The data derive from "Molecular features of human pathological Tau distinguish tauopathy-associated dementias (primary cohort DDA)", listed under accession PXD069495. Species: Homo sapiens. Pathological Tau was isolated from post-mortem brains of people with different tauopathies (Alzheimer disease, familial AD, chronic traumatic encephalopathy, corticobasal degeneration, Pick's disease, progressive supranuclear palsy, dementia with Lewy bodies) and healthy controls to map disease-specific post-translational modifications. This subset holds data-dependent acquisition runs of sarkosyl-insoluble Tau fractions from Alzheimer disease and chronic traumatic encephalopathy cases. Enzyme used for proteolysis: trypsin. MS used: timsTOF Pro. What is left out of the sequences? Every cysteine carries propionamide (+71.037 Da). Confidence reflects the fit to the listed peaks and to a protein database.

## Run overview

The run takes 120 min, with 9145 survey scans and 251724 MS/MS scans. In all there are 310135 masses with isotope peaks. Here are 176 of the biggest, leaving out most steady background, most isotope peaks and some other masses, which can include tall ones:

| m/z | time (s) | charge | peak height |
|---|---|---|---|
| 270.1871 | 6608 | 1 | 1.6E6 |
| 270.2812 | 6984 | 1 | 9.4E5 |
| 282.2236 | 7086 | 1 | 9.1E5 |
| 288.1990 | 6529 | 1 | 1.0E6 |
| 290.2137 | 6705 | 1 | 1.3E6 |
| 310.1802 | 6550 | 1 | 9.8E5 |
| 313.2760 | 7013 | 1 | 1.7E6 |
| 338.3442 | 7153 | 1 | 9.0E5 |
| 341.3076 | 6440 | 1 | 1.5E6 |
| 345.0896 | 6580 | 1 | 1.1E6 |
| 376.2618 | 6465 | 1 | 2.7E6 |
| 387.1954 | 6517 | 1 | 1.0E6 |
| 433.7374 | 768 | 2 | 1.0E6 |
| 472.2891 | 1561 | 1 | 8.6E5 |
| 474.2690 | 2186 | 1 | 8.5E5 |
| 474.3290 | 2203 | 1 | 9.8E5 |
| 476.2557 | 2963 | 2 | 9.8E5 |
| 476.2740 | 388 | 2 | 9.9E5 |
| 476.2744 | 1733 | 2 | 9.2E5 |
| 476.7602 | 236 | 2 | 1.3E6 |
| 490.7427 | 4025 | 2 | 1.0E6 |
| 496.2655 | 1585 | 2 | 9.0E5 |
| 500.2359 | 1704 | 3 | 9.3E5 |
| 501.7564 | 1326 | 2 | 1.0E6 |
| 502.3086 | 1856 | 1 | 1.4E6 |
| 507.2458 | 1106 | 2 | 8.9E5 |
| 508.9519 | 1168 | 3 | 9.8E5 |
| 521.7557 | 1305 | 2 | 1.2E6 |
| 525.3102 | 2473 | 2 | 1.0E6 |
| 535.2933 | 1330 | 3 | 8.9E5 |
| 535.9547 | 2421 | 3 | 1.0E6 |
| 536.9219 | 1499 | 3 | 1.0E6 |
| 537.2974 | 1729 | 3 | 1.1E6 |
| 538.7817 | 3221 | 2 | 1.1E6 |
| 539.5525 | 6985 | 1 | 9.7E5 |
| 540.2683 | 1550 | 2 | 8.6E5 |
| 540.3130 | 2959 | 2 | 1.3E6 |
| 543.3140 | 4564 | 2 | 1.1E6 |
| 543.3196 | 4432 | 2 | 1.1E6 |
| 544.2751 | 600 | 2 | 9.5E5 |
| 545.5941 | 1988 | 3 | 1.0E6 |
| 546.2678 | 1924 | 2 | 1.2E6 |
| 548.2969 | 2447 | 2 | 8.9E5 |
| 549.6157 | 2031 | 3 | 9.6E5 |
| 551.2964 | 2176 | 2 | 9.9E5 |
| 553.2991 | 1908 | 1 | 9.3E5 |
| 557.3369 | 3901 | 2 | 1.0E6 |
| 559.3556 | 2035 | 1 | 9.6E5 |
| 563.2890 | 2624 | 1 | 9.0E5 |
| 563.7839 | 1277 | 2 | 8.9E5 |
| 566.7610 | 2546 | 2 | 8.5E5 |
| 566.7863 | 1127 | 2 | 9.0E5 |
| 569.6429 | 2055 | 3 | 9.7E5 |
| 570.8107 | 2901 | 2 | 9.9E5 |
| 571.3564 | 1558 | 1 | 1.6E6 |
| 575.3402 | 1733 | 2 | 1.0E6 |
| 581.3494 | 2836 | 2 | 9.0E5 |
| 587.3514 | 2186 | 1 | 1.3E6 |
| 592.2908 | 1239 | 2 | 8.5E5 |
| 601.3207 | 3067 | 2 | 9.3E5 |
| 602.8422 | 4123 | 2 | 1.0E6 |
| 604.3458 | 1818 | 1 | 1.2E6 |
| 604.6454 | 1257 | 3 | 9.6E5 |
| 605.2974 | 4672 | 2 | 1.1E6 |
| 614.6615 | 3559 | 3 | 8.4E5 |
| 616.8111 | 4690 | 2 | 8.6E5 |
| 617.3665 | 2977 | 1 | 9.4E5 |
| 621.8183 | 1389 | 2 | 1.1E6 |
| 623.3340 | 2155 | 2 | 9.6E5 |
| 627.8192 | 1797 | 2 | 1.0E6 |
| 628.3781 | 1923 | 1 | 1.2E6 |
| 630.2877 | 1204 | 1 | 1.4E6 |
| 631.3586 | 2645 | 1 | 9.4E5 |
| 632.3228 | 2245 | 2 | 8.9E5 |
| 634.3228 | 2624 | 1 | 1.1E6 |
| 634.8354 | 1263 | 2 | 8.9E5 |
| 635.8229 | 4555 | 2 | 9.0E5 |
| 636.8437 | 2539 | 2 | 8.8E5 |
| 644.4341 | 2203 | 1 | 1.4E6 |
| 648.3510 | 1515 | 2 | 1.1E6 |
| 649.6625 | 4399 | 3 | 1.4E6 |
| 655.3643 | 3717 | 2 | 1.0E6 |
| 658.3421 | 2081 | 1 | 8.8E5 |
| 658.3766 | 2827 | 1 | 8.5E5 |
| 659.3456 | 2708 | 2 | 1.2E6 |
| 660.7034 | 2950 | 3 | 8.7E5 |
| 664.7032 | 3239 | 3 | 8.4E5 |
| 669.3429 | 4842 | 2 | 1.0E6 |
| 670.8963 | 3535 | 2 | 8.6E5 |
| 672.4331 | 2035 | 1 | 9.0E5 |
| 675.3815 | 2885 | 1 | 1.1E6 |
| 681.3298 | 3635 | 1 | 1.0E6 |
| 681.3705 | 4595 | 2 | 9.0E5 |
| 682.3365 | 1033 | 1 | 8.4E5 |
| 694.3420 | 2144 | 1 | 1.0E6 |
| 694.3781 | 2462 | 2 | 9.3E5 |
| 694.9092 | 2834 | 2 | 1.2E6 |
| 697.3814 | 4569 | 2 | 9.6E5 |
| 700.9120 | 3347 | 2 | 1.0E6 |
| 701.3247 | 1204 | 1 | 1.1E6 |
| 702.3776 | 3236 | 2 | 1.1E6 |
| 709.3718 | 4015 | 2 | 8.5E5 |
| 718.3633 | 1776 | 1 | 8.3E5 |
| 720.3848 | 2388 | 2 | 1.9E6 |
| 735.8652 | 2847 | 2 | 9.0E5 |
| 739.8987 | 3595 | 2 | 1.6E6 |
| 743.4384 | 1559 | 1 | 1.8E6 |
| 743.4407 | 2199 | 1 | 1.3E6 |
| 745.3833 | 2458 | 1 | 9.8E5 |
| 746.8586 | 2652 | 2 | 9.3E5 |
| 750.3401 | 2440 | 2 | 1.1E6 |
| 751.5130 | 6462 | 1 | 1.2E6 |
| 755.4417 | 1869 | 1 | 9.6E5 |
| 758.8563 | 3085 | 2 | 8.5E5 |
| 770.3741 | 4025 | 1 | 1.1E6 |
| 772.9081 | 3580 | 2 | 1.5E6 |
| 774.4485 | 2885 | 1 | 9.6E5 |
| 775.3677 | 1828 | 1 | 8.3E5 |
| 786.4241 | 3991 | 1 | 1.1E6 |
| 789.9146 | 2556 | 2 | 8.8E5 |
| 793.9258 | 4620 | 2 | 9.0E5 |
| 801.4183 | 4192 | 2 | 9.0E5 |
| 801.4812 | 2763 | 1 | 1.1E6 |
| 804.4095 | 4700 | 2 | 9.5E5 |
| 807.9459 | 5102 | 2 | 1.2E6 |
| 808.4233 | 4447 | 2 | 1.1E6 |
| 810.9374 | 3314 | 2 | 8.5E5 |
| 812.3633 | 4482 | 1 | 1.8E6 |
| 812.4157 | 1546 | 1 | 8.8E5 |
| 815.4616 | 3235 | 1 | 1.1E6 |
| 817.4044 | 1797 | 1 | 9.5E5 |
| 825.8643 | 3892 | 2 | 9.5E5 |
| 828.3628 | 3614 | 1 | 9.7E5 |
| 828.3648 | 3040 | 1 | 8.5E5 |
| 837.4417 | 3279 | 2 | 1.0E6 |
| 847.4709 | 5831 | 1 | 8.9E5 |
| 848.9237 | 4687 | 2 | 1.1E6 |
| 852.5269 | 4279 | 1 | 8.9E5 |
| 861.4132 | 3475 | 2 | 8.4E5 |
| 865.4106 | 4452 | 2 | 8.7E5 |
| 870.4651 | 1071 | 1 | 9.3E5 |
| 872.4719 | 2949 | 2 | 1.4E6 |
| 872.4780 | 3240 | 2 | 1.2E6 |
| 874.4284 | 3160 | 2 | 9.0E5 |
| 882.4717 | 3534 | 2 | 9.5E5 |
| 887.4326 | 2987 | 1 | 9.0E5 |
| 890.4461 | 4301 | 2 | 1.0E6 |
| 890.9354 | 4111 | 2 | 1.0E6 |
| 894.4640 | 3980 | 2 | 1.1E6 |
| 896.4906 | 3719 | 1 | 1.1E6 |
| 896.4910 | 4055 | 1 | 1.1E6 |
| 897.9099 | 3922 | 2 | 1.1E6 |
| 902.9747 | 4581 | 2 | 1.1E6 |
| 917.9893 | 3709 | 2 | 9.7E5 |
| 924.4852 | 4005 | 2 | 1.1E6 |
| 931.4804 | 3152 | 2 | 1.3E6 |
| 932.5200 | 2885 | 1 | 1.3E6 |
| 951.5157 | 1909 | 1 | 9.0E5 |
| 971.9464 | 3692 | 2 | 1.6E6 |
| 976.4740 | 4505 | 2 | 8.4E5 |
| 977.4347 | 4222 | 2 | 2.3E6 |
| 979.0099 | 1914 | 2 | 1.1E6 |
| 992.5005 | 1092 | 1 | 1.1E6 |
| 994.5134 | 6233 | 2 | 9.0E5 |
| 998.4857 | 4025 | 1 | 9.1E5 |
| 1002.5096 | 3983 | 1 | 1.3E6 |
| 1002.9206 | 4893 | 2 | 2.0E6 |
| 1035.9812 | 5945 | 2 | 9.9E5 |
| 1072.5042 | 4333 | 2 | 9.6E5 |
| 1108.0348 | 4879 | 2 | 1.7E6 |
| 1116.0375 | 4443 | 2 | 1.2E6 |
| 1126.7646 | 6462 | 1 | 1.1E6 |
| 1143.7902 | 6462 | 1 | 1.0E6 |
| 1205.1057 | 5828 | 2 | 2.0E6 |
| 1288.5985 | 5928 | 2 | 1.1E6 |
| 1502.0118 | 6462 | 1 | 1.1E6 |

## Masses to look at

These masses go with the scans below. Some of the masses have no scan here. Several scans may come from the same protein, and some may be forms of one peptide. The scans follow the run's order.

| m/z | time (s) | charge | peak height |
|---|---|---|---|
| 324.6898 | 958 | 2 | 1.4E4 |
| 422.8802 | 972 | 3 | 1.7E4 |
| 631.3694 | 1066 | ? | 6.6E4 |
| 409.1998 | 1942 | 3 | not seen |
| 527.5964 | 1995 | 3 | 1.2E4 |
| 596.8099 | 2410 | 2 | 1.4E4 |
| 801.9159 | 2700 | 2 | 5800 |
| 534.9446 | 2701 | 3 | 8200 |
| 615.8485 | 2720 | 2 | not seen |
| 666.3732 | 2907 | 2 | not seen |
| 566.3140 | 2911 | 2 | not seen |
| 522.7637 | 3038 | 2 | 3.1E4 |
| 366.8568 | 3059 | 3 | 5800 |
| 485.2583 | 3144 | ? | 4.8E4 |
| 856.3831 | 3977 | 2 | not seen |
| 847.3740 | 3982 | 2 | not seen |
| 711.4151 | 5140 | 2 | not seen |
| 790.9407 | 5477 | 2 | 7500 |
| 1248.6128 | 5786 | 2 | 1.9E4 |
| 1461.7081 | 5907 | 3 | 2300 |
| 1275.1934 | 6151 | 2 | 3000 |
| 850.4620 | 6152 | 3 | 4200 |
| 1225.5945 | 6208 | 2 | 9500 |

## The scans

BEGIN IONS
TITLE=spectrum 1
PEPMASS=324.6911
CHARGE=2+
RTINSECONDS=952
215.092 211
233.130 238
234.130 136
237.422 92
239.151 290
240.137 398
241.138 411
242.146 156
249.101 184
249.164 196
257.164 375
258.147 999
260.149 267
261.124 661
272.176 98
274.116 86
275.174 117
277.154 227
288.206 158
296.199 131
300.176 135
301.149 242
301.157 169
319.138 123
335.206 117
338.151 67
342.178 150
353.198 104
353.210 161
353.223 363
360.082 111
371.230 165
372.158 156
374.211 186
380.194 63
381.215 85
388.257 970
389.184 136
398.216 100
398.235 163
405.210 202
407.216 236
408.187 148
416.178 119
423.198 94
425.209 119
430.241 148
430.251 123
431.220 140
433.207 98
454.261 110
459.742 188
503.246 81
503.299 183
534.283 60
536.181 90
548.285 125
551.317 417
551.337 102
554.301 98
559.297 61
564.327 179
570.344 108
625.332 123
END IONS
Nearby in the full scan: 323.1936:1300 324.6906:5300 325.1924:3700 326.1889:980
Assignment: none found

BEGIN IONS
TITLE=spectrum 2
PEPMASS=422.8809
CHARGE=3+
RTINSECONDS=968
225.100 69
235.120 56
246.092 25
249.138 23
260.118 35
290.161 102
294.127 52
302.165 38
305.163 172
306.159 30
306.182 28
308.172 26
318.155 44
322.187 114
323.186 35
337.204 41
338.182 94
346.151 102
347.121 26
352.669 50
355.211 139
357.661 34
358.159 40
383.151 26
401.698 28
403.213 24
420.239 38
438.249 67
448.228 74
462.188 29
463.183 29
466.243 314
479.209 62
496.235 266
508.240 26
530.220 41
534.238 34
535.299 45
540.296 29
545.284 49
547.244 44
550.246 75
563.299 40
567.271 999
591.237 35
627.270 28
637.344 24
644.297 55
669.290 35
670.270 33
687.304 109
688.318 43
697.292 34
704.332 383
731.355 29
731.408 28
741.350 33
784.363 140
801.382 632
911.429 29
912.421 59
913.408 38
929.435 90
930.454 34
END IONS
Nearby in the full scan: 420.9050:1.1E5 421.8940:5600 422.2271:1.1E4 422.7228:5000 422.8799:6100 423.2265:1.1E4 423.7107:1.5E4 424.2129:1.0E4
Assignment: HSLQPHACFR
Estimated probability: 0.99
Fragment ions: 567.271 is y4, 801.382 is y6, 704.332 is y5, 466.243 is b4, 496.235 is y3, 305.163 is y2-NH3, 784.363 is y6-NH3, 322.187 is y2, 687.304 is y5-NH3, 338.182 is b3, 929.435 is y7, 550.246 is y4-NH3, 448.228 is b4-H2O, 225.100 is b2, 438.249 is a4, 479.209 is y3-NH3, 912.421 is y7-NH3, 235.120 is internal PH, 352.669 is y5(2+), 545.284 is b5-H2O, 535.299 is a5, 530.220 is internal HACF, 563.299 is b5, 306.159 is internal PHA, 627.270 is internal PHACF, 383.151 is internal HAC, 246.092 is internal AC

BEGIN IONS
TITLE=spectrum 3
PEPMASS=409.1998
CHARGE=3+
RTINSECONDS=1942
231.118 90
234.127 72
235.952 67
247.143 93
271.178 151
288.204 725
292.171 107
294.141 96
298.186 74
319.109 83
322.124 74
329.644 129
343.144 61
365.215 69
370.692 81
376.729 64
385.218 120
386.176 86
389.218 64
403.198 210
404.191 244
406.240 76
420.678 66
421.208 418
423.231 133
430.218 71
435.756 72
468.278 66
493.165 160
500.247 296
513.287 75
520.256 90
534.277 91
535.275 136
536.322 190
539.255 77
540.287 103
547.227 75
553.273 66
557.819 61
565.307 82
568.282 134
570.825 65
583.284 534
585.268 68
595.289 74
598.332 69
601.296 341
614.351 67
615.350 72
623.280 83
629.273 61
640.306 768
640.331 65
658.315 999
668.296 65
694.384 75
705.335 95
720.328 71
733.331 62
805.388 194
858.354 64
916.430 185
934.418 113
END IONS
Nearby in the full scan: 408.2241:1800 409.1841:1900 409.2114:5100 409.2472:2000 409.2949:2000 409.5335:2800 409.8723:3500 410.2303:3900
Assignment: KYEFGESD(-h2o)LR
Estimated probability: 0.60
Alternatives: KYEFGES(-h2o)DLR (confidence 0.20); KYEFGE(-h2o)SDLR (confidence 0.10)
Fragment ions, assuming the first: 658.315 is y6, 640.306 is y6-H2O, 288.204 is y2, 583.284 is y5-H2O, 421.208 is b3, 601.296 is y5, 403.198 is y7(2+), 805.388 is y7, 916.430 is y8-H2O, 271.178 is y2-NH3, 568.282 is b4, 385.218 is y3, 934.418 is y8, 292.171 is b2, 540.287 is a4

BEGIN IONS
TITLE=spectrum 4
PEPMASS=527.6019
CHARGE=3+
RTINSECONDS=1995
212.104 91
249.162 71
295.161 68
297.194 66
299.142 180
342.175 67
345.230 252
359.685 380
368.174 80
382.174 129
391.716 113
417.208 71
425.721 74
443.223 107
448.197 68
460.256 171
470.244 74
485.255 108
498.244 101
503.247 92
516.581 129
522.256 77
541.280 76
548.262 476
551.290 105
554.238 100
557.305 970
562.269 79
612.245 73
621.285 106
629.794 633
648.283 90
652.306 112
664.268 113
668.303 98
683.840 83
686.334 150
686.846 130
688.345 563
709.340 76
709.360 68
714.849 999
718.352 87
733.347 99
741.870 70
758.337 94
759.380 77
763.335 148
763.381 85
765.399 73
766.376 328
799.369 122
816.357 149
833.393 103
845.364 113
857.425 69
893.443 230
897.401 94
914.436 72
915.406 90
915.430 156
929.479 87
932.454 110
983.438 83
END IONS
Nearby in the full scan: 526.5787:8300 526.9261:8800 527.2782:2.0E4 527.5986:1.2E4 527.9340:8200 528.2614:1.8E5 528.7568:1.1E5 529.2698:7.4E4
Assignment: VDGHKDIQMPDGIR
Estimated probability: 0.99
Fragment ions: 557.305 is y5, 688.345 is y6, 345.230 is y3, 893.443 is b8, 460.256 is y4, 799.369 is y7-NH3, 652.306 is b6, 443.223 is y4-NH3, 929.479 is y8, 683.840 is y12(2+), 470.244 is internal IQMP, 765.399 is b7

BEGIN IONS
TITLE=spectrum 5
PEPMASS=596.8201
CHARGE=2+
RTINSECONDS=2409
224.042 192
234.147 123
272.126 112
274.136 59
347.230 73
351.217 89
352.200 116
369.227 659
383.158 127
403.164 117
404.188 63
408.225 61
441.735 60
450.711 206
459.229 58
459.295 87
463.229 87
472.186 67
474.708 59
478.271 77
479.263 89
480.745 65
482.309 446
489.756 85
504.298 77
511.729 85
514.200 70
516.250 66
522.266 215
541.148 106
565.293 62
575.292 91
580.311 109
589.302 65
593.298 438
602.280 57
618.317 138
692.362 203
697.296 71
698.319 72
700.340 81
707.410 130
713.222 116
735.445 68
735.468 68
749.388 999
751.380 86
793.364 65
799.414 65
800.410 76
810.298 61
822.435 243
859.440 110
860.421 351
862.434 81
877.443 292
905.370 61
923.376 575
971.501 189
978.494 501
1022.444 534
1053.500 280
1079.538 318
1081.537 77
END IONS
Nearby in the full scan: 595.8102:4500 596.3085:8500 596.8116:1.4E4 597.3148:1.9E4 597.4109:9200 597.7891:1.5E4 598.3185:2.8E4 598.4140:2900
Assignment: LTTQGVDMISK
Estimated probability: 0.99
Fragment ions: 749.388 is y7, 978.494 is y9, 593.298 is y5, 860.421 is y8-NH3, 1079.538 is y10, 877.443 is y8, 692.362 is y6, 234.147 is y2, 403.164 is internal GVDM, 272.126 is internal GVD, 859.440 is y8-H2O, 575.292 is y5-H2O, 489.756 is y9(2+), 478.271 is y4, 347.230 is y3, 480.745 is y9-H2O(2+), 459.229 is internal VDMI

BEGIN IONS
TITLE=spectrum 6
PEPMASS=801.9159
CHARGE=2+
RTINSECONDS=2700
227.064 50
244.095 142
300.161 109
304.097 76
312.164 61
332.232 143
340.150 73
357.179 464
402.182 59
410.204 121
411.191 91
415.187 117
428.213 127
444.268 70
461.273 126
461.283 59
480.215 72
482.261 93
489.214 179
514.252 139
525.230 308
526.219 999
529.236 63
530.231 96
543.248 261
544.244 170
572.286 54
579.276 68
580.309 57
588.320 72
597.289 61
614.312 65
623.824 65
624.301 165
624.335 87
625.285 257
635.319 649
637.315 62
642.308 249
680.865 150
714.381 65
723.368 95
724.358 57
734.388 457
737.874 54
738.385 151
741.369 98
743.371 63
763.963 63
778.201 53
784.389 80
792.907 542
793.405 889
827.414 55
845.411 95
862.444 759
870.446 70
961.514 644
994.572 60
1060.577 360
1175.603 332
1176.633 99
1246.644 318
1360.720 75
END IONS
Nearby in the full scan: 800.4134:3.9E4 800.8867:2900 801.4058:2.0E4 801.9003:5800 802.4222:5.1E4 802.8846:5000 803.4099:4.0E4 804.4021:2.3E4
Assignment: QDLADVVQVCEGKK
Estimated probability: 0.99
Fragment ions: 526.219 is b5-NH3, 793.405 is parent-NH3(2+), 862.444 is y7, 635.319 is y5, 961.514 is y8, 792.907 is parent-H2O(2+), 357.179 is b3, 734.388 is y6, 1060.577 is y9, 1175.603 is y10, 1246.644 is y11, 525.230 is b5-H2O, 543.248 is b5, 625.285 is b6-NH3, 642.308 is b6, 489.214 is internal CEGK, 624.301 is b6-H2O, 332.232 is y3, 244.095 is b2, 428.213 is b4, 461.273 is y4, 410.204 is b4-H2O, 741.369 is b7, 845.411 is y7-NH3, 723.368 is b7-H2O, 411.191 is b4-NH3, 304.097 is internal CE, 340.150 is b3-NH3, 614.312 is a6, 623.824 is y11(2+), 402.182 is internal QVC, 724.358 is b7-NH3, 737.874 is y13(2+), 227.064 is b2-NH3

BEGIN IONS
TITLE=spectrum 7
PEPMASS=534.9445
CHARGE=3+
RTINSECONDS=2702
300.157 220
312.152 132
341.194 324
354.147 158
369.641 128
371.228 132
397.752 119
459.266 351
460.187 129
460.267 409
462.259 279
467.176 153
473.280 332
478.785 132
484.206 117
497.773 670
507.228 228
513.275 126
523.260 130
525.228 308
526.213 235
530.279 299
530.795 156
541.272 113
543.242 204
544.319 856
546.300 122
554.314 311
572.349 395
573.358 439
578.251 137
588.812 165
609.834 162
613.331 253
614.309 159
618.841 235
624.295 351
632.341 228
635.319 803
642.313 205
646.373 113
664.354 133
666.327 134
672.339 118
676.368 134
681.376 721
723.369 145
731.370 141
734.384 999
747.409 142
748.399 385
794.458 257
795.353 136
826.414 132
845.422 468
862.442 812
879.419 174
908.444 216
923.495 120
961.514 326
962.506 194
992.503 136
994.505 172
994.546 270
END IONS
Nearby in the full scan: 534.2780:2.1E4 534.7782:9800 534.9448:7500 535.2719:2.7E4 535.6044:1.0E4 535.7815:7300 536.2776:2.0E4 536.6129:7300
Same neutral mass as scan 6, in a different charge state and at about the same time. Recurring here: that scan's b5, b6, y5, y6, y7 and y8.
Assignment: QDLADVVQVCEGKK
Estimated probability: 0.90
Fragment ions: 734.384 is y6, 862.442 is y7, 635.319 is y5, 845.422 is y7-NH3, 624.295 is b6-H2O, 961.514 is y8, 525.228 is b5-H2O, 526.213 is b5-NH3, 300.157 is internal DLA, 642.313 is b6, 543.242 is b5, 530.795 is y9(2+), 723.369 is b7-H2O, 460.187 is internal VCEG

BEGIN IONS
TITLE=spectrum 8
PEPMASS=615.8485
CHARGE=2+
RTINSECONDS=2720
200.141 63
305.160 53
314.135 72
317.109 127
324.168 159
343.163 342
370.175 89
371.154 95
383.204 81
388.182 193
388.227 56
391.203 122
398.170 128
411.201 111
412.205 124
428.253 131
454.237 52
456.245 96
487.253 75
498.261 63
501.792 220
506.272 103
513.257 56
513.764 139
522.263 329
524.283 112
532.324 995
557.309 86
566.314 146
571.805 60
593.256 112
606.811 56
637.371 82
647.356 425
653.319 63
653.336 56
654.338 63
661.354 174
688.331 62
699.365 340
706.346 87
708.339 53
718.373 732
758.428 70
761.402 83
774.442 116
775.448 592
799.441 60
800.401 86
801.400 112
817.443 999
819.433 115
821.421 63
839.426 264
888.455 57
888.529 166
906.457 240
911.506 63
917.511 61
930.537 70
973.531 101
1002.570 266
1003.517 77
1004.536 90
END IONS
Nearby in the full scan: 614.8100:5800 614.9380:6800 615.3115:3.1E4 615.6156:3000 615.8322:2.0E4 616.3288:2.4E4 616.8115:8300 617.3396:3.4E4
Assignment: VENIKDPLFR
Estimated probability: 0.99
Fragment ions: 532.324 is y4, 775.448 is y6, 647.356 is y5, 343.163 is b3, 699.365 is b6, 1002.570 is y8, 501.792 is y8(2+), 888.529 is y7, 566.314 is y9(2+), 428.253 is a4, 456.245 is b4, 557.309 is y9-H2O(2+), 758.428 is y6-NH3, 388.227 is y6(2+), 305.160 is y2-NH3

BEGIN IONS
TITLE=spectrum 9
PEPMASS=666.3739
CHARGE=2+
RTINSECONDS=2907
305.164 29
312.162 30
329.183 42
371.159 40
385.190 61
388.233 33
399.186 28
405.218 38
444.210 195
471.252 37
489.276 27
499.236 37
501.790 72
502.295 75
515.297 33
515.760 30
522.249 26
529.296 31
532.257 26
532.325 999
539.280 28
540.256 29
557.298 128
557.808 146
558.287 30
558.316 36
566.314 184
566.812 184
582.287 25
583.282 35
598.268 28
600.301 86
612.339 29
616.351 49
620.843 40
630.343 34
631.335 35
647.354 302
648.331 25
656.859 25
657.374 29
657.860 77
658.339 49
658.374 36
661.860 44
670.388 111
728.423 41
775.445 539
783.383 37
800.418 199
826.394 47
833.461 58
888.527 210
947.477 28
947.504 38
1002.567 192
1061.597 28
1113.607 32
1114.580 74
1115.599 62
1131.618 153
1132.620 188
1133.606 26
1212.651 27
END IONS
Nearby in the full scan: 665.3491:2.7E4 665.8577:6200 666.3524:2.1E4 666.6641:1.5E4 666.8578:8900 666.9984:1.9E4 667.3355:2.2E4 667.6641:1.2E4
Compared with scan 8, this peptide measures about 101.05 Da heavier. Recurring here: scan 8's y4, y5, y6, y6(2+), y7, y8, y8(2+) and y9(2+). Moved by the same mass: scan 8's b3 to 444.210 (b4 here), b4 to 557.298 (b5 here), b6 to 800.418 (b7 here).
Assignment: TVENIKDPLFR
Estimated probability: 0.99
Fragment ions: 532.325 is y4, 775.445 is y6, 647.354 is y5, 888.527 is y7, 800.418 is b7, 444.210 is b4, 1002.567 is y8, 1132.620 is y9 M+1, 566.314 is y9(2+), 566.812 is y9(2+) M+1, 1131.618 is y9, 557.808 is y9-NH3(2+), 557.298 is b5, 657.860 is parent-NH3(2+), 502.295 is y8(2+) M+1, 1114.580 is y9-NH3, 501.790 is y8(2+), 783.383 is b7-NH3, 515.297 is y4-NH3, 388.233 is y6(2+), 1113.607 is y9-H2O, 529.296 is a5, 312.162 is b3-H2O, 657.374 is parent-H2O(2+), 305.164 is y2-NH3, 539.280 is b5-H2O

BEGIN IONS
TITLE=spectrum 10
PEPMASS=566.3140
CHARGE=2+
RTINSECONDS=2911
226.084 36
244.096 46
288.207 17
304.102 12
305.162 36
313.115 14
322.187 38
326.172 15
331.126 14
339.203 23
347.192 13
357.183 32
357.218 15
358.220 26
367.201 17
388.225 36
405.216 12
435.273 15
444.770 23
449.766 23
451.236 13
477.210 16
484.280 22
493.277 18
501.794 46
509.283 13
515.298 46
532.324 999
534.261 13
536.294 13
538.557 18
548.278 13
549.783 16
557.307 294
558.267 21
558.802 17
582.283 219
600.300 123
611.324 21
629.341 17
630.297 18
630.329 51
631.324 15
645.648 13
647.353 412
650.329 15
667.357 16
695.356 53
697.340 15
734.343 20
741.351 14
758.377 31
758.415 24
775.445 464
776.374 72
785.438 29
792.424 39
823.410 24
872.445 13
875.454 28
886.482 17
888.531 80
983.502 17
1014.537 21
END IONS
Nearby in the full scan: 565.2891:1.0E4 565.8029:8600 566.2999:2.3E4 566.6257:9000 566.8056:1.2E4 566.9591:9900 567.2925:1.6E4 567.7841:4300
Compared with scan 8, this peptide measures about 99.07 Da lighter. Recurring here: scan 8's y4, y5, y6, y6(2+), y7 and y8(2+). Moved by the same mass: that scan's b3 to 244.096 (b2 here), b4 to 357.183 (b3 here), b6 to 600.300 (b5 here).
Assignment: ENIKDPLFR
Estimated probability: 0.99
Fragment ions: 532.324 is y4, 775.445 is y6, 647.353 is y5, 557.307 is parent-H2O(2+), 582.283 is b5-H2O, 600.300 is b5, 888.531 is y7, 630.329 is y5-NH3, 244.096 is b2, 515.298 is y4-NH3, 501.794 is y8(2+), 792.424 is b7-H2O, 322.187 is y2, 226.084 is b2-H2O, 305.162 is y2-NH3, 388.225 is y6(2+), 357.183 is b3, 758.415 is y6-NH3, 444.770 is y7(2+), 493.277 is y8-NH3(2+), 629.341 is y5-H2O, 435.273 is y3, 697.340 is b6, 326.172 is internal DPL

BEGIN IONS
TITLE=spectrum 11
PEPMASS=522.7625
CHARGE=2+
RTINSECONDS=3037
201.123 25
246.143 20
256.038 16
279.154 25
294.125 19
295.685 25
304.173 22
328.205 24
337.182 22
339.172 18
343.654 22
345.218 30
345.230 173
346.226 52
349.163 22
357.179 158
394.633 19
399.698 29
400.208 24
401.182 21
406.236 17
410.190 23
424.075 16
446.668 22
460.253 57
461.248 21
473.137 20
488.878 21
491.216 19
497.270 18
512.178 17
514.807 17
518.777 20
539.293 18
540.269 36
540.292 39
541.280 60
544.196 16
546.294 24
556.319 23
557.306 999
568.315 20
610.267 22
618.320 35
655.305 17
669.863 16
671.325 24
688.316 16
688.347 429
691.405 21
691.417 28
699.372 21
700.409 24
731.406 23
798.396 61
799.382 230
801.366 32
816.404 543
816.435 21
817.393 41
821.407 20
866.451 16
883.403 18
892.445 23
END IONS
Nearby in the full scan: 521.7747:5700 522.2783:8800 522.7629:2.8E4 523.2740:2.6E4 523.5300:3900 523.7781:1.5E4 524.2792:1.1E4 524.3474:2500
Against scan 4, the neutral mass is about 536.27 Da lighter. The peaks in common include that scan's y3, y4, y5 and y6. Shifted by that mass: scan 4's b8 to 357.179 (b3 here).
Assignment: DIQMPDGIR
Estimated probability: 0.99
Fragment ions: 557.306 is y5, 816.404 is y7, 688.347 is y6, 799.382 is y7-NH3, 345.230 is y3, 357.179 is b3, 798.396 is y7-H2O, 460.253 is y4, 399.698 is y7-H2O(2+), 279.154 is y5(2+), 201.123 is a2, 671.325 is y6-NH3, 539.293 is y5-H2O, 339.172 is b3-H2O

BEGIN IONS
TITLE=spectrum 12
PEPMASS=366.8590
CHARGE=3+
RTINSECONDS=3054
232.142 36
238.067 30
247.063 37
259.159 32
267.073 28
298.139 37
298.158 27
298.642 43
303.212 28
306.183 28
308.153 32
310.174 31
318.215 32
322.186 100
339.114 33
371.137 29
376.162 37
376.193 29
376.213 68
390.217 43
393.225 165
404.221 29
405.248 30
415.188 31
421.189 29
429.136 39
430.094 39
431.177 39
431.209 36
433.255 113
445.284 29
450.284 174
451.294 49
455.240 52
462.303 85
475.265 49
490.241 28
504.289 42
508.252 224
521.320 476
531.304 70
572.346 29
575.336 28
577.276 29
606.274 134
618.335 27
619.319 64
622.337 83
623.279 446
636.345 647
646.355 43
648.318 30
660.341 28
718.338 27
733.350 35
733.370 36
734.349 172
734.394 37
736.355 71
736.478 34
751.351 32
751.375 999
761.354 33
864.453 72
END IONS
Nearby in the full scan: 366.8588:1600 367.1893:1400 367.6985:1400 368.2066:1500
Assignment: SFLDDAFRK
Estimated probability: 0.99
Fragment ions: 751.375 is y6, 636.345 is y5, 521.320 is y4, 450.284 is y3, 734.349 is y6-NH3, 433.255 is y3-NH3, 864.453 is y7, 619.319 is y5-NH3, 504.289 is y4-NH3, 733.370 is y6-H2O, 376.193 is y6(2+), 303.212 is y2, 490.241 is internal DAFR, 618.335 is y5-H2O

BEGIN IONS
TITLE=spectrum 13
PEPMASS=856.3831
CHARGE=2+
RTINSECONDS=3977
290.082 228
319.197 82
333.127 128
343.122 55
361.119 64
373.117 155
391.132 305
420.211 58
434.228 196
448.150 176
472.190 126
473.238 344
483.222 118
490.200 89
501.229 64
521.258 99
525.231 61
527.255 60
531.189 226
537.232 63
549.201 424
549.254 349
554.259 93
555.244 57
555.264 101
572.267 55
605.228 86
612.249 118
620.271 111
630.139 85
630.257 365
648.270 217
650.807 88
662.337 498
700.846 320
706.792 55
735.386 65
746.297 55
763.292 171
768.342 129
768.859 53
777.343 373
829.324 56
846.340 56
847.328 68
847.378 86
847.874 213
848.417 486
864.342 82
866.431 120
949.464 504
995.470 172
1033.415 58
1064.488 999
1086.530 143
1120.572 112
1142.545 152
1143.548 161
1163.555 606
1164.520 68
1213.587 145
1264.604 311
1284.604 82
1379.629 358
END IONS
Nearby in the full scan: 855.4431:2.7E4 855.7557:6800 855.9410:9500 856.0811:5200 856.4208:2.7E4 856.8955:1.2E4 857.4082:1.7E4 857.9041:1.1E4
Assignment: SACDTVDTWLDDTAK
Estimated probability: 0.99
Fragment ions: 1064.488 is y9, 1163.555 is y10, 949.464 is y8, 662.337 is y6, 848.417 is y7, 549.201 is b5, 777.343 is y13(2+), 630.257 is b6-H2O, 1379.629 is y12, 549.254 is y5, 1264.604 is y11, 290.082 is internal CD, 531.189 is b5-H2O, 648.270 is b6, 847.874 is parent-NH3(2+), 434.228 is y4, 448.150 is b4, 763.292 is b7, 768.342 is y13-H2O(2+), 333.127 is b3, 620.271 is a6, 490.200 is internal CDTV, 847.378 is parent-H2O(2+), 319.197 is y3, 864.342 is b8, 361.119 is internal ACD, 846.340 is b8-H2O

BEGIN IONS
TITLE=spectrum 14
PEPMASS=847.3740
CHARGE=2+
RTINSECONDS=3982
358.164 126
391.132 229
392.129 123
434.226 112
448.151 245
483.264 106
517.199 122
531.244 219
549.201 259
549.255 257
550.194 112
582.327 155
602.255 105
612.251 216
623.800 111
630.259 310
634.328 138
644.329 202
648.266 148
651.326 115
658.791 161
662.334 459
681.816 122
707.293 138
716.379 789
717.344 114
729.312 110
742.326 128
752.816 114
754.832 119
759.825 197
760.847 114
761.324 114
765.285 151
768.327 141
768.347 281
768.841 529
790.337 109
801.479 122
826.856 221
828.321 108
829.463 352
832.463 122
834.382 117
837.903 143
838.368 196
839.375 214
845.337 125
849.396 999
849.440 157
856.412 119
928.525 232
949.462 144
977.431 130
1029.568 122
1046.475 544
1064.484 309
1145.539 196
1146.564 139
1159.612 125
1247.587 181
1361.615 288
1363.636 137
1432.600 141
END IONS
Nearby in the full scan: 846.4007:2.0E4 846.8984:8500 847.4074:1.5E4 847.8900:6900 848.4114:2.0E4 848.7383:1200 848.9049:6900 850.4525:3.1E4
Compared with scan 13, this peptide measures about 18.02 Da lighter. Shared peaks include that scan's b4, b5, b6, y4, y5, y6 and y8. Shifted by that mass, divided by the ion's charge: scan 13's y9 to 1046.475, y10 to 1145.539, y12 to 1361.615, y13(2+) to 768.347.
Assignment: SACDTVD(-h2o)TWLDDTAK
Estimated probability: 0.85
Fragment ions: 1046.475 is y9, 662.334 is y6, 630.259 is b6-H2O, 1361.615 is y12, 768.347 is y13(2+), 549.201 is b5, 549.255 is y5, 448.151 is b4, 531.244 is y5-H2O, 644.329 is y6-H2O, 759.825 is y13-NH3(2+), 838.368 is parent-H2O(2+), 1145.539 is y10, 648.266 is b6, 949.462 is y8, 434.226 is y4, 623.800 is y11(2+), 828.321 is b8-H2O

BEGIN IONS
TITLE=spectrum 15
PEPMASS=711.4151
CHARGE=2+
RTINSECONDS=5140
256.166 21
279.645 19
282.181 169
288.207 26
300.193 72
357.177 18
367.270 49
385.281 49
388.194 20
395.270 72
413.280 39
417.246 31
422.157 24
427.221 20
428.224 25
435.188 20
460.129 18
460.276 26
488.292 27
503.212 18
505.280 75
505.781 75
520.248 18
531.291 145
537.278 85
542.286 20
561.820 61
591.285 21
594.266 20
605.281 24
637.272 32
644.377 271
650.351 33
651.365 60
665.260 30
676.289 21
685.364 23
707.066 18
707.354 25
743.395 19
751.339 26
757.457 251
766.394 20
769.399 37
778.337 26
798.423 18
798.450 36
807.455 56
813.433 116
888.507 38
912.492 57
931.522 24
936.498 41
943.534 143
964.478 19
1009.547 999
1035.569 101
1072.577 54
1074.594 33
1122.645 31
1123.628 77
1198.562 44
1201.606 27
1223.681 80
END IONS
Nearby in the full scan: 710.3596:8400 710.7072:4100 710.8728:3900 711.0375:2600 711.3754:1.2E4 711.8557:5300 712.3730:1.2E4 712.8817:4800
Assignment: VVTLPVYLNFTR
Estimated probability: 0.99
Fragment ions: 1009.547 is y8, 282.181 is b3-H2O, 813.433 is y6, 537.278 is y4, 1223.681 is y10, 505.781 is y8(2+) M+1, 505.280 is y8(2+), 395.270 is b4-H2O, 300.193 is b3, 561.820 is y9(2+), 912.492 is y7, 385.281 is a4, 413.280 is b4, 1122.645 is y9, 520.248 is y4-NH3

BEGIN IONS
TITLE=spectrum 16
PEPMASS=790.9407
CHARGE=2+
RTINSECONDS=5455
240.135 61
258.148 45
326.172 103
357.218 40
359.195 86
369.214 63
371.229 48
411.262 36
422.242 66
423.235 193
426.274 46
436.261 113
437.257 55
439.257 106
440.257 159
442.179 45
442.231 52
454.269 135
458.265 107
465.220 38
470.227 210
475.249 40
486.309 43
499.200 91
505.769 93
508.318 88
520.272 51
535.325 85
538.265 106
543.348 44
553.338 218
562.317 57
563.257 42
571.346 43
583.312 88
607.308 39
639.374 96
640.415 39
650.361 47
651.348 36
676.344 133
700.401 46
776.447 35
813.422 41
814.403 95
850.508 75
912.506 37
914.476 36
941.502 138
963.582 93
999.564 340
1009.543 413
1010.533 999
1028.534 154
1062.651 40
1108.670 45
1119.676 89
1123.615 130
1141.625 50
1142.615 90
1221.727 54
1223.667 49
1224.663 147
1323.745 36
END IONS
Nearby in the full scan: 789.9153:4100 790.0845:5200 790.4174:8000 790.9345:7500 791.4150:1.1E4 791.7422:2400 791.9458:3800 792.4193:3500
Assignment: ASVVTLPVYLN(deam)FTR
Estimated probability: 0.98
Fragment ions: 1010.533 is y8, 553.338 is b6-H2O, 423.235 is y3, 440.257 is b5-H2O, 1224.663 is y10, 1123.615 is y9, 458.265 is b5, 538.265 is y4, 814.403 is y6, 505.769 is y8(2+), 240.135 is b3-H2O, 562.317 is y9(2+), 1141.625 is b11-NH3, 258.148 is b3, 543.348 is a6, 571.346 is b6, 357.218 is b4, 411.262 is internal VTLP, 1323.745 is y11, 651.348 is y5

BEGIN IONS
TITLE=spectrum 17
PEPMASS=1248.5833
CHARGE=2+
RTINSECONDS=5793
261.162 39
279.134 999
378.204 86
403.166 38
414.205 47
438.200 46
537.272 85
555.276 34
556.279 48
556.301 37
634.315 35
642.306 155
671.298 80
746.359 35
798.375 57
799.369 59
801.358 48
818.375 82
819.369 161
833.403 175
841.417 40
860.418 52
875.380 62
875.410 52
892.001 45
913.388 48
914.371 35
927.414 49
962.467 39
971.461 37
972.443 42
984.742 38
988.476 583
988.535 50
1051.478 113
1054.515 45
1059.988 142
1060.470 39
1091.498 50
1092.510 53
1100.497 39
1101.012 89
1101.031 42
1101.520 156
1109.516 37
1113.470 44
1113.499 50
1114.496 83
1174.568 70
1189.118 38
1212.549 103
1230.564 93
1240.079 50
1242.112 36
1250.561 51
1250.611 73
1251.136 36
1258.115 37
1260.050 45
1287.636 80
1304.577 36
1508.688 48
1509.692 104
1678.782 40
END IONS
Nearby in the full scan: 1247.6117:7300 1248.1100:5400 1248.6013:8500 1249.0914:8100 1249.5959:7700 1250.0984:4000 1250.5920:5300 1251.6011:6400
Assignment: VQADEQFGIWLDSSSPEQTVPY
Estimated probability: 0.90
Fragment ions: 279.134 is y2, 988.476 is b9, 833.403 is y7, 378.204 is y3, 818.375 is b7, 671.298 is b6, 1287.636 is b11, 1174.568 is b10, 875.380 is b8, 1240.079 is parent-NH3(2+), 1508.688 is y13, 414.205 is b4, 1678.782 is y15, 971.461 is b9-NH3, 1304.577 is y12-H2O, 555.276 is internal PEQTV

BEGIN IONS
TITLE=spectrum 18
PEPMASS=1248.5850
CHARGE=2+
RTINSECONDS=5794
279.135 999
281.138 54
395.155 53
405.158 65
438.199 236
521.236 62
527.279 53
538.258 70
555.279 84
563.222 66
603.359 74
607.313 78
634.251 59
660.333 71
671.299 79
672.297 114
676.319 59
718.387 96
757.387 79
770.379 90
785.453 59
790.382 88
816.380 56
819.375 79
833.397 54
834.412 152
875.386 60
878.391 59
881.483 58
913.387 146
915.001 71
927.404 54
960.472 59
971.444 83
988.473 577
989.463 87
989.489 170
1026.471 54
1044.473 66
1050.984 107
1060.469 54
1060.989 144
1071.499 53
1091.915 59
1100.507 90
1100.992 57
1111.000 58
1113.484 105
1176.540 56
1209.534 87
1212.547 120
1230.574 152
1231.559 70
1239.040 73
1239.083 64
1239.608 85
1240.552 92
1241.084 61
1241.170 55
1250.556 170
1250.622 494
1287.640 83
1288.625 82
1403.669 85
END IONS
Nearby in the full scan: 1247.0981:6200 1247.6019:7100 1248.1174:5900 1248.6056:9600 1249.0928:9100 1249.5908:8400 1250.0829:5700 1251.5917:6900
Same precursor as scan 17 and at about the same time. Shared peaks include scan 17's b6, b8, b9, b11, y2 and y7.
Assignment: VQADEQFGIWLDSSSPEQTVPY
Estimated probability: 0.90
Fragment ions: 279.135 is y2, 988.473 is b9, 989.463 is y9-H2O, 1209.534 is y11, 555.279 is internal PEQTV, 1287.640 is b11, 971.444 is b9-NH3, 671.299 is b6, 607.313 is y5, 875.386 is b8, 816.380 is y7-NH3, 833.397 is y7

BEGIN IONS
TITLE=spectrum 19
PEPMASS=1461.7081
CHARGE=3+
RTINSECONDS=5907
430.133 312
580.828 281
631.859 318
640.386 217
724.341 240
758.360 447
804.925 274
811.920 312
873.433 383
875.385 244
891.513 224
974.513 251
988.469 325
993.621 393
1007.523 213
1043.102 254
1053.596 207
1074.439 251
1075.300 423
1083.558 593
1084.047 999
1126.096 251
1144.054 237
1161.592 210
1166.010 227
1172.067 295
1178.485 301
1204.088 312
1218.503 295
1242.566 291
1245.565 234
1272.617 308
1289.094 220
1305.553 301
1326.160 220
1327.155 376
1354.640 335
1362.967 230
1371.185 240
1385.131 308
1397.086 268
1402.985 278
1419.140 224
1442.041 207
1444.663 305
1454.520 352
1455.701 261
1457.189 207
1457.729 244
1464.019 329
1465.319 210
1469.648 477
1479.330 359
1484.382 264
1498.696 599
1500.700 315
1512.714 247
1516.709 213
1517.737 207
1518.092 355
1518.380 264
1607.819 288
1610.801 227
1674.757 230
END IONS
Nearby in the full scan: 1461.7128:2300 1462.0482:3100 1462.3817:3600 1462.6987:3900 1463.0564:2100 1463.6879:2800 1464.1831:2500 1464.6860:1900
Assignment: VQADEQFGIWLDSSSPEQTVPYLWSEETPATPIGQAIHR
Estimated probability: 0.60
Fragment ions: 988.469 is b9, 580.828 is y11(2+), 1455.701 is parent-H2O(3+), 875.385 is b8, 891.513 is y8

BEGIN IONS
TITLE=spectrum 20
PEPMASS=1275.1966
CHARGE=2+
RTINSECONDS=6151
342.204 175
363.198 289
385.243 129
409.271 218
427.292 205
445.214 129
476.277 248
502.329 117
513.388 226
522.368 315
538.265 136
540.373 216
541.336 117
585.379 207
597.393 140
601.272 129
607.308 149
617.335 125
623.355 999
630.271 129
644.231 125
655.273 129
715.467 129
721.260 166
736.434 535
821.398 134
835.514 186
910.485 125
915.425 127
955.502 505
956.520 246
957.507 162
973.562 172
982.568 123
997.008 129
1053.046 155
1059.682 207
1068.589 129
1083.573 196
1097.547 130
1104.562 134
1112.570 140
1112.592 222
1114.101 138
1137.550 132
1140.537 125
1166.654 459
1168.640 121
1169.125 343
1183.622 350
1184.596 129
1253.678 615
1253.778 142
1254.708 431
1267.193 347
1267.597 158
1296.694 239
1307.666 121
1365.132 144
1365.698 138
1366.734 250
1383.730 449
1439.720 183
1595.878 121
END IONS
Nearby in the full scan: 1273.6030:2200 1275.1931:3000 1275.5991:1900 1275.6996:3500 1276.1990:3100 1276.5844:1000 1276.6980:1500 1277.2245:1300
Assignment: VLITLGDQDIDLSPSFVIFLSTR
Estimated probability: 0.99
Fragment ions: 623.355 is y5, 1253.678 is y11, 736.434 is y6, 955.502 is b9, 1166.654 is y10, 1383.730 is b13, 1183.622 is b11, 1169.125 is y21(2+), 522.368 is b5-H2O, 363.198 is y3, 476.277 is y4, 1296.694 is b12, 540.373 is b5, 427.292 is b4, 835.514 is y7, 1053.046 is y19-H2O(2+), 597.393 is b6, 1112.570 is y20(2+), 385.243 is internal ITLG, 997.008 is y18-NH3(2+), 1068.589 is b10, 910.485 is y16-H2O(2+), 982.568 is y8

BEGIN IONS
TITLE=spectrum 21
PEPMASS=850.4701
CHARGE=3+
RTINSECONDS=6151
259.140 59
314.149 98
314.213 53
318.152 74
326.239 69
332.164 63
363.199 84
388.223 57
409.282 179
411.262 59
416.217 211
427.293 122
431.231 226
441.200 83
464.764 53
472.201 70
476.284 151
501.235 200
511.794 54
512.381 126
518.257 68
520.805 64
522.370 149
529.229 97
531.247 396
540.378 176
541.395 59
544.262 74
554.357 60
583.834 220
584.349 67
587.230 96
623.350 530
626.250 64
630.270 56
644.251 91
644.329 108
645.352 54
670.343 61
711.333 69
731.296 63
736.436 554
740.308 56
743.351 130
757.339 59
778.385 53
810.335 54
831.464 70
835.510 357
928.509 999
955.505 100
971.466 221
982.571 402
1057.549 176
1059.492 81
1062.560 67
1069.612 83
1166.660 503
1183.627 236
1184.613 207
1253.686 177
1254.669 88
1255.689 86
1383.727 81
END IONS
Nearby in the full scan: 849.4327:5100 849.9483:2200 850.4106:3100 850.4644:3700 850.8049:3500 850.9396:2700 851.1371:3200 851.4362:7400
Same neutral mass as scan 20, in a different charge state and at about the same time. The peaks in common include scan 20's y3, y4, y5, y6, y7, y8, y10 and y11.
Assignment: VLITLGDQDIDLSPSFVIFLSTR
Estimated probability: 0.99
Fragment ions: 736.436 is y6, 623.350 is y5, 1166.660 is y10, 982.571 is y8, 835.510 is y7, 1183.627 is b11, 431.231 is internal PSFV, 583.834 is y10(2+), 409.282 is b4-H2O, 1253.686 is y11, 540.378 is b5, 476.284 is y4, 522.370 is b5-H2O, 512.381 is a5, 427.293 is b4, 955.505 is b9, 363.199 is y3, 1069.612 is y9, 1383.727 is b13, 472.201 is internal DQDI, 326.239 is b3, 259.140 is y2-NH3

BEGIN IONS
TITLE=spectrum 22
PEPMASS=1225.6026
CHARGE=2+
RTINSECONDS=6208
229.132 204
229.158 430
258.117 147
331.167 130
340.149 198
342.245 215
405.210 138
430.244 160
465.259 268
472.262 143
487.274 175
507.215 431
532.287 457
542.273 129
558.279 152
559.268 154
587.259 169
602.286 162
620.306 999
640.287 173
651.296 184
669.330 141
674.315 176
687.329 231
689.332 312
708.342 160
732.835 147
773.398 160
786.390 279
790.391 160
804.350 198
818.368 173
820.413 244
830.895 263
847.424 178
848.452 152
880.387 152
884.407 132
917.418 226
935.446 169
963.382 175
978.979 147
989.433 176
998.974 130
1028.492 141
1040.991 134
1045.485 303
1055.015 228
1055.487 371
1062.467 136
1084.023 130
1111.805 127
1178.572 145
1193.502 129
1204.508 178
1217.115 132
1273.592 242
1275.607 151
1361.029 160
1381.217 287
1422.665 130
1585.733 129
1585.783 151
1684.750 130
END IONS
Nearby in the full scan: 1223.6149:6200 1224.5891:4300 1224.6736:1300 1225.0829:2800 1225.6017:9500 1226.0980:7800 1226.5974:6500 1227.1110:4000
Assignment: VEETDIVMQEVETVSQQYLPL
Estimated probability: 0.85
Fragment ions: 229.158 is y2, 1045.485 is b9, 786.390 is b7, 1273.592 is b11, 687.329 is b6, 917.418 is b8, 342.245 is y3, 340.149 is b3-H2O, 848.452 is y7, 1585.733 is b14-NH3

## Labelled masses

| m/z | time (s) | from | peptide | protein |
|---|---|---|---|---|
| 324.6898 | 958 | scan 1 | unknown | - |
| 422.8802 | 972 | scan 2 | HSLQPHACFR | DYNC1H1 |
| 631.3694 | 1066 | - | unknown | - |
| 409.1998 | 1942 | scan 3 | KYEFGESD(-h2o)LR (site uncertain) | DYNC1H1 |
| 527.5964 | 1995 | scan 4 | VDGHKDIQMPDGIR | DYNC1H1 |
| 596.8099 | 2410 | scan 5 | LTTQGVDMISK | DYNC1H1 |
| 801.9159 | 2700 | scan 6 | QDLADVVQVCEGKK | DYNC1H1 |
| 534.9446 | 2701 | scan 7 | QDLADVVQVCEGKK | DYNC1H1 |
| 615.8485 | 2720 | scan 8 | VENIKDPLFR | DYNC1H1 |
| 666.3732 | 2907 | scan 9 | TVENIKDPLFR | DYNC1H1 |
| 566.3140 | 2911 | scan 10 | ENIKDPLFR | DYNC1H1 |
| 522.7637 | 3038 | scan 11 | DIQMPDGIR | DYNC1H1 |
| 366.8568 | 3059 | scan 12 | SFLDDAFRK | DYNC1H1 |
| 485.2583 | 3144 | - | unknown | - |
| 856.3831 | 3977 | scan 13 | SACDTVDTWLDDTAK | DYNC1H1 |
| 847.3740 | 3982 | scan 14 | SACDTVD(-h2o)TWLDDTAK | DYNC1H1 |
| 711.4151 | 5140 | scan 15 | VVTLPVYLNFTR | DYNC1H1 |
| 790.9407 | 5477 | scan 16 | ASVVTLPVYLN(deam)FTR | DYNC1H1 |
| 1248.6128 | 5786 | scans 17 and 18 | VQADEQFGIWLDSSSPEQTVPY | DYNC1H1 |
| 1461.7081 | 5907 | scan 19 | VQADEQFGIWLDSSSPEQTVPYLWSEETPATPIGQAIHR (uncertain) | DYNC1H1, if the peptide is right |
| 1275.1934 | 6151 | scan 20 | VLITLGDQDIDLSPSFVIFLSTR | DYNC1H1 |
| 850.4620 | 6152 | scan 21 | VLITLGDQDIDLSPSFVIFLSTR | DYNC1H1 |
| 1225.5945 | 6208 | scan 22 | VEETDIVMQEVETVSQQYLPL | DYNC1H1 |

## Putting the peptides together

- Scans 2, 3, 4, 5, 6, 7, 8, 9, 10, 11, 12, 13, 14, 15, 16, 17, 18, 20, 21 and 22: 16 peptides of Cytoplasmic dynein 1 heavy chain 1 (DYNC1H1, Q14204). These scans cover residues 3613-3621, 3660-3682, 3784-3804, 3951-3972, 4114-4123, 4204-4228, 4288-4301, 4332-4342, 4401-4411, 4429-4442 and 4602-4615 of its 4646 residues. Scan 19 may belong here too.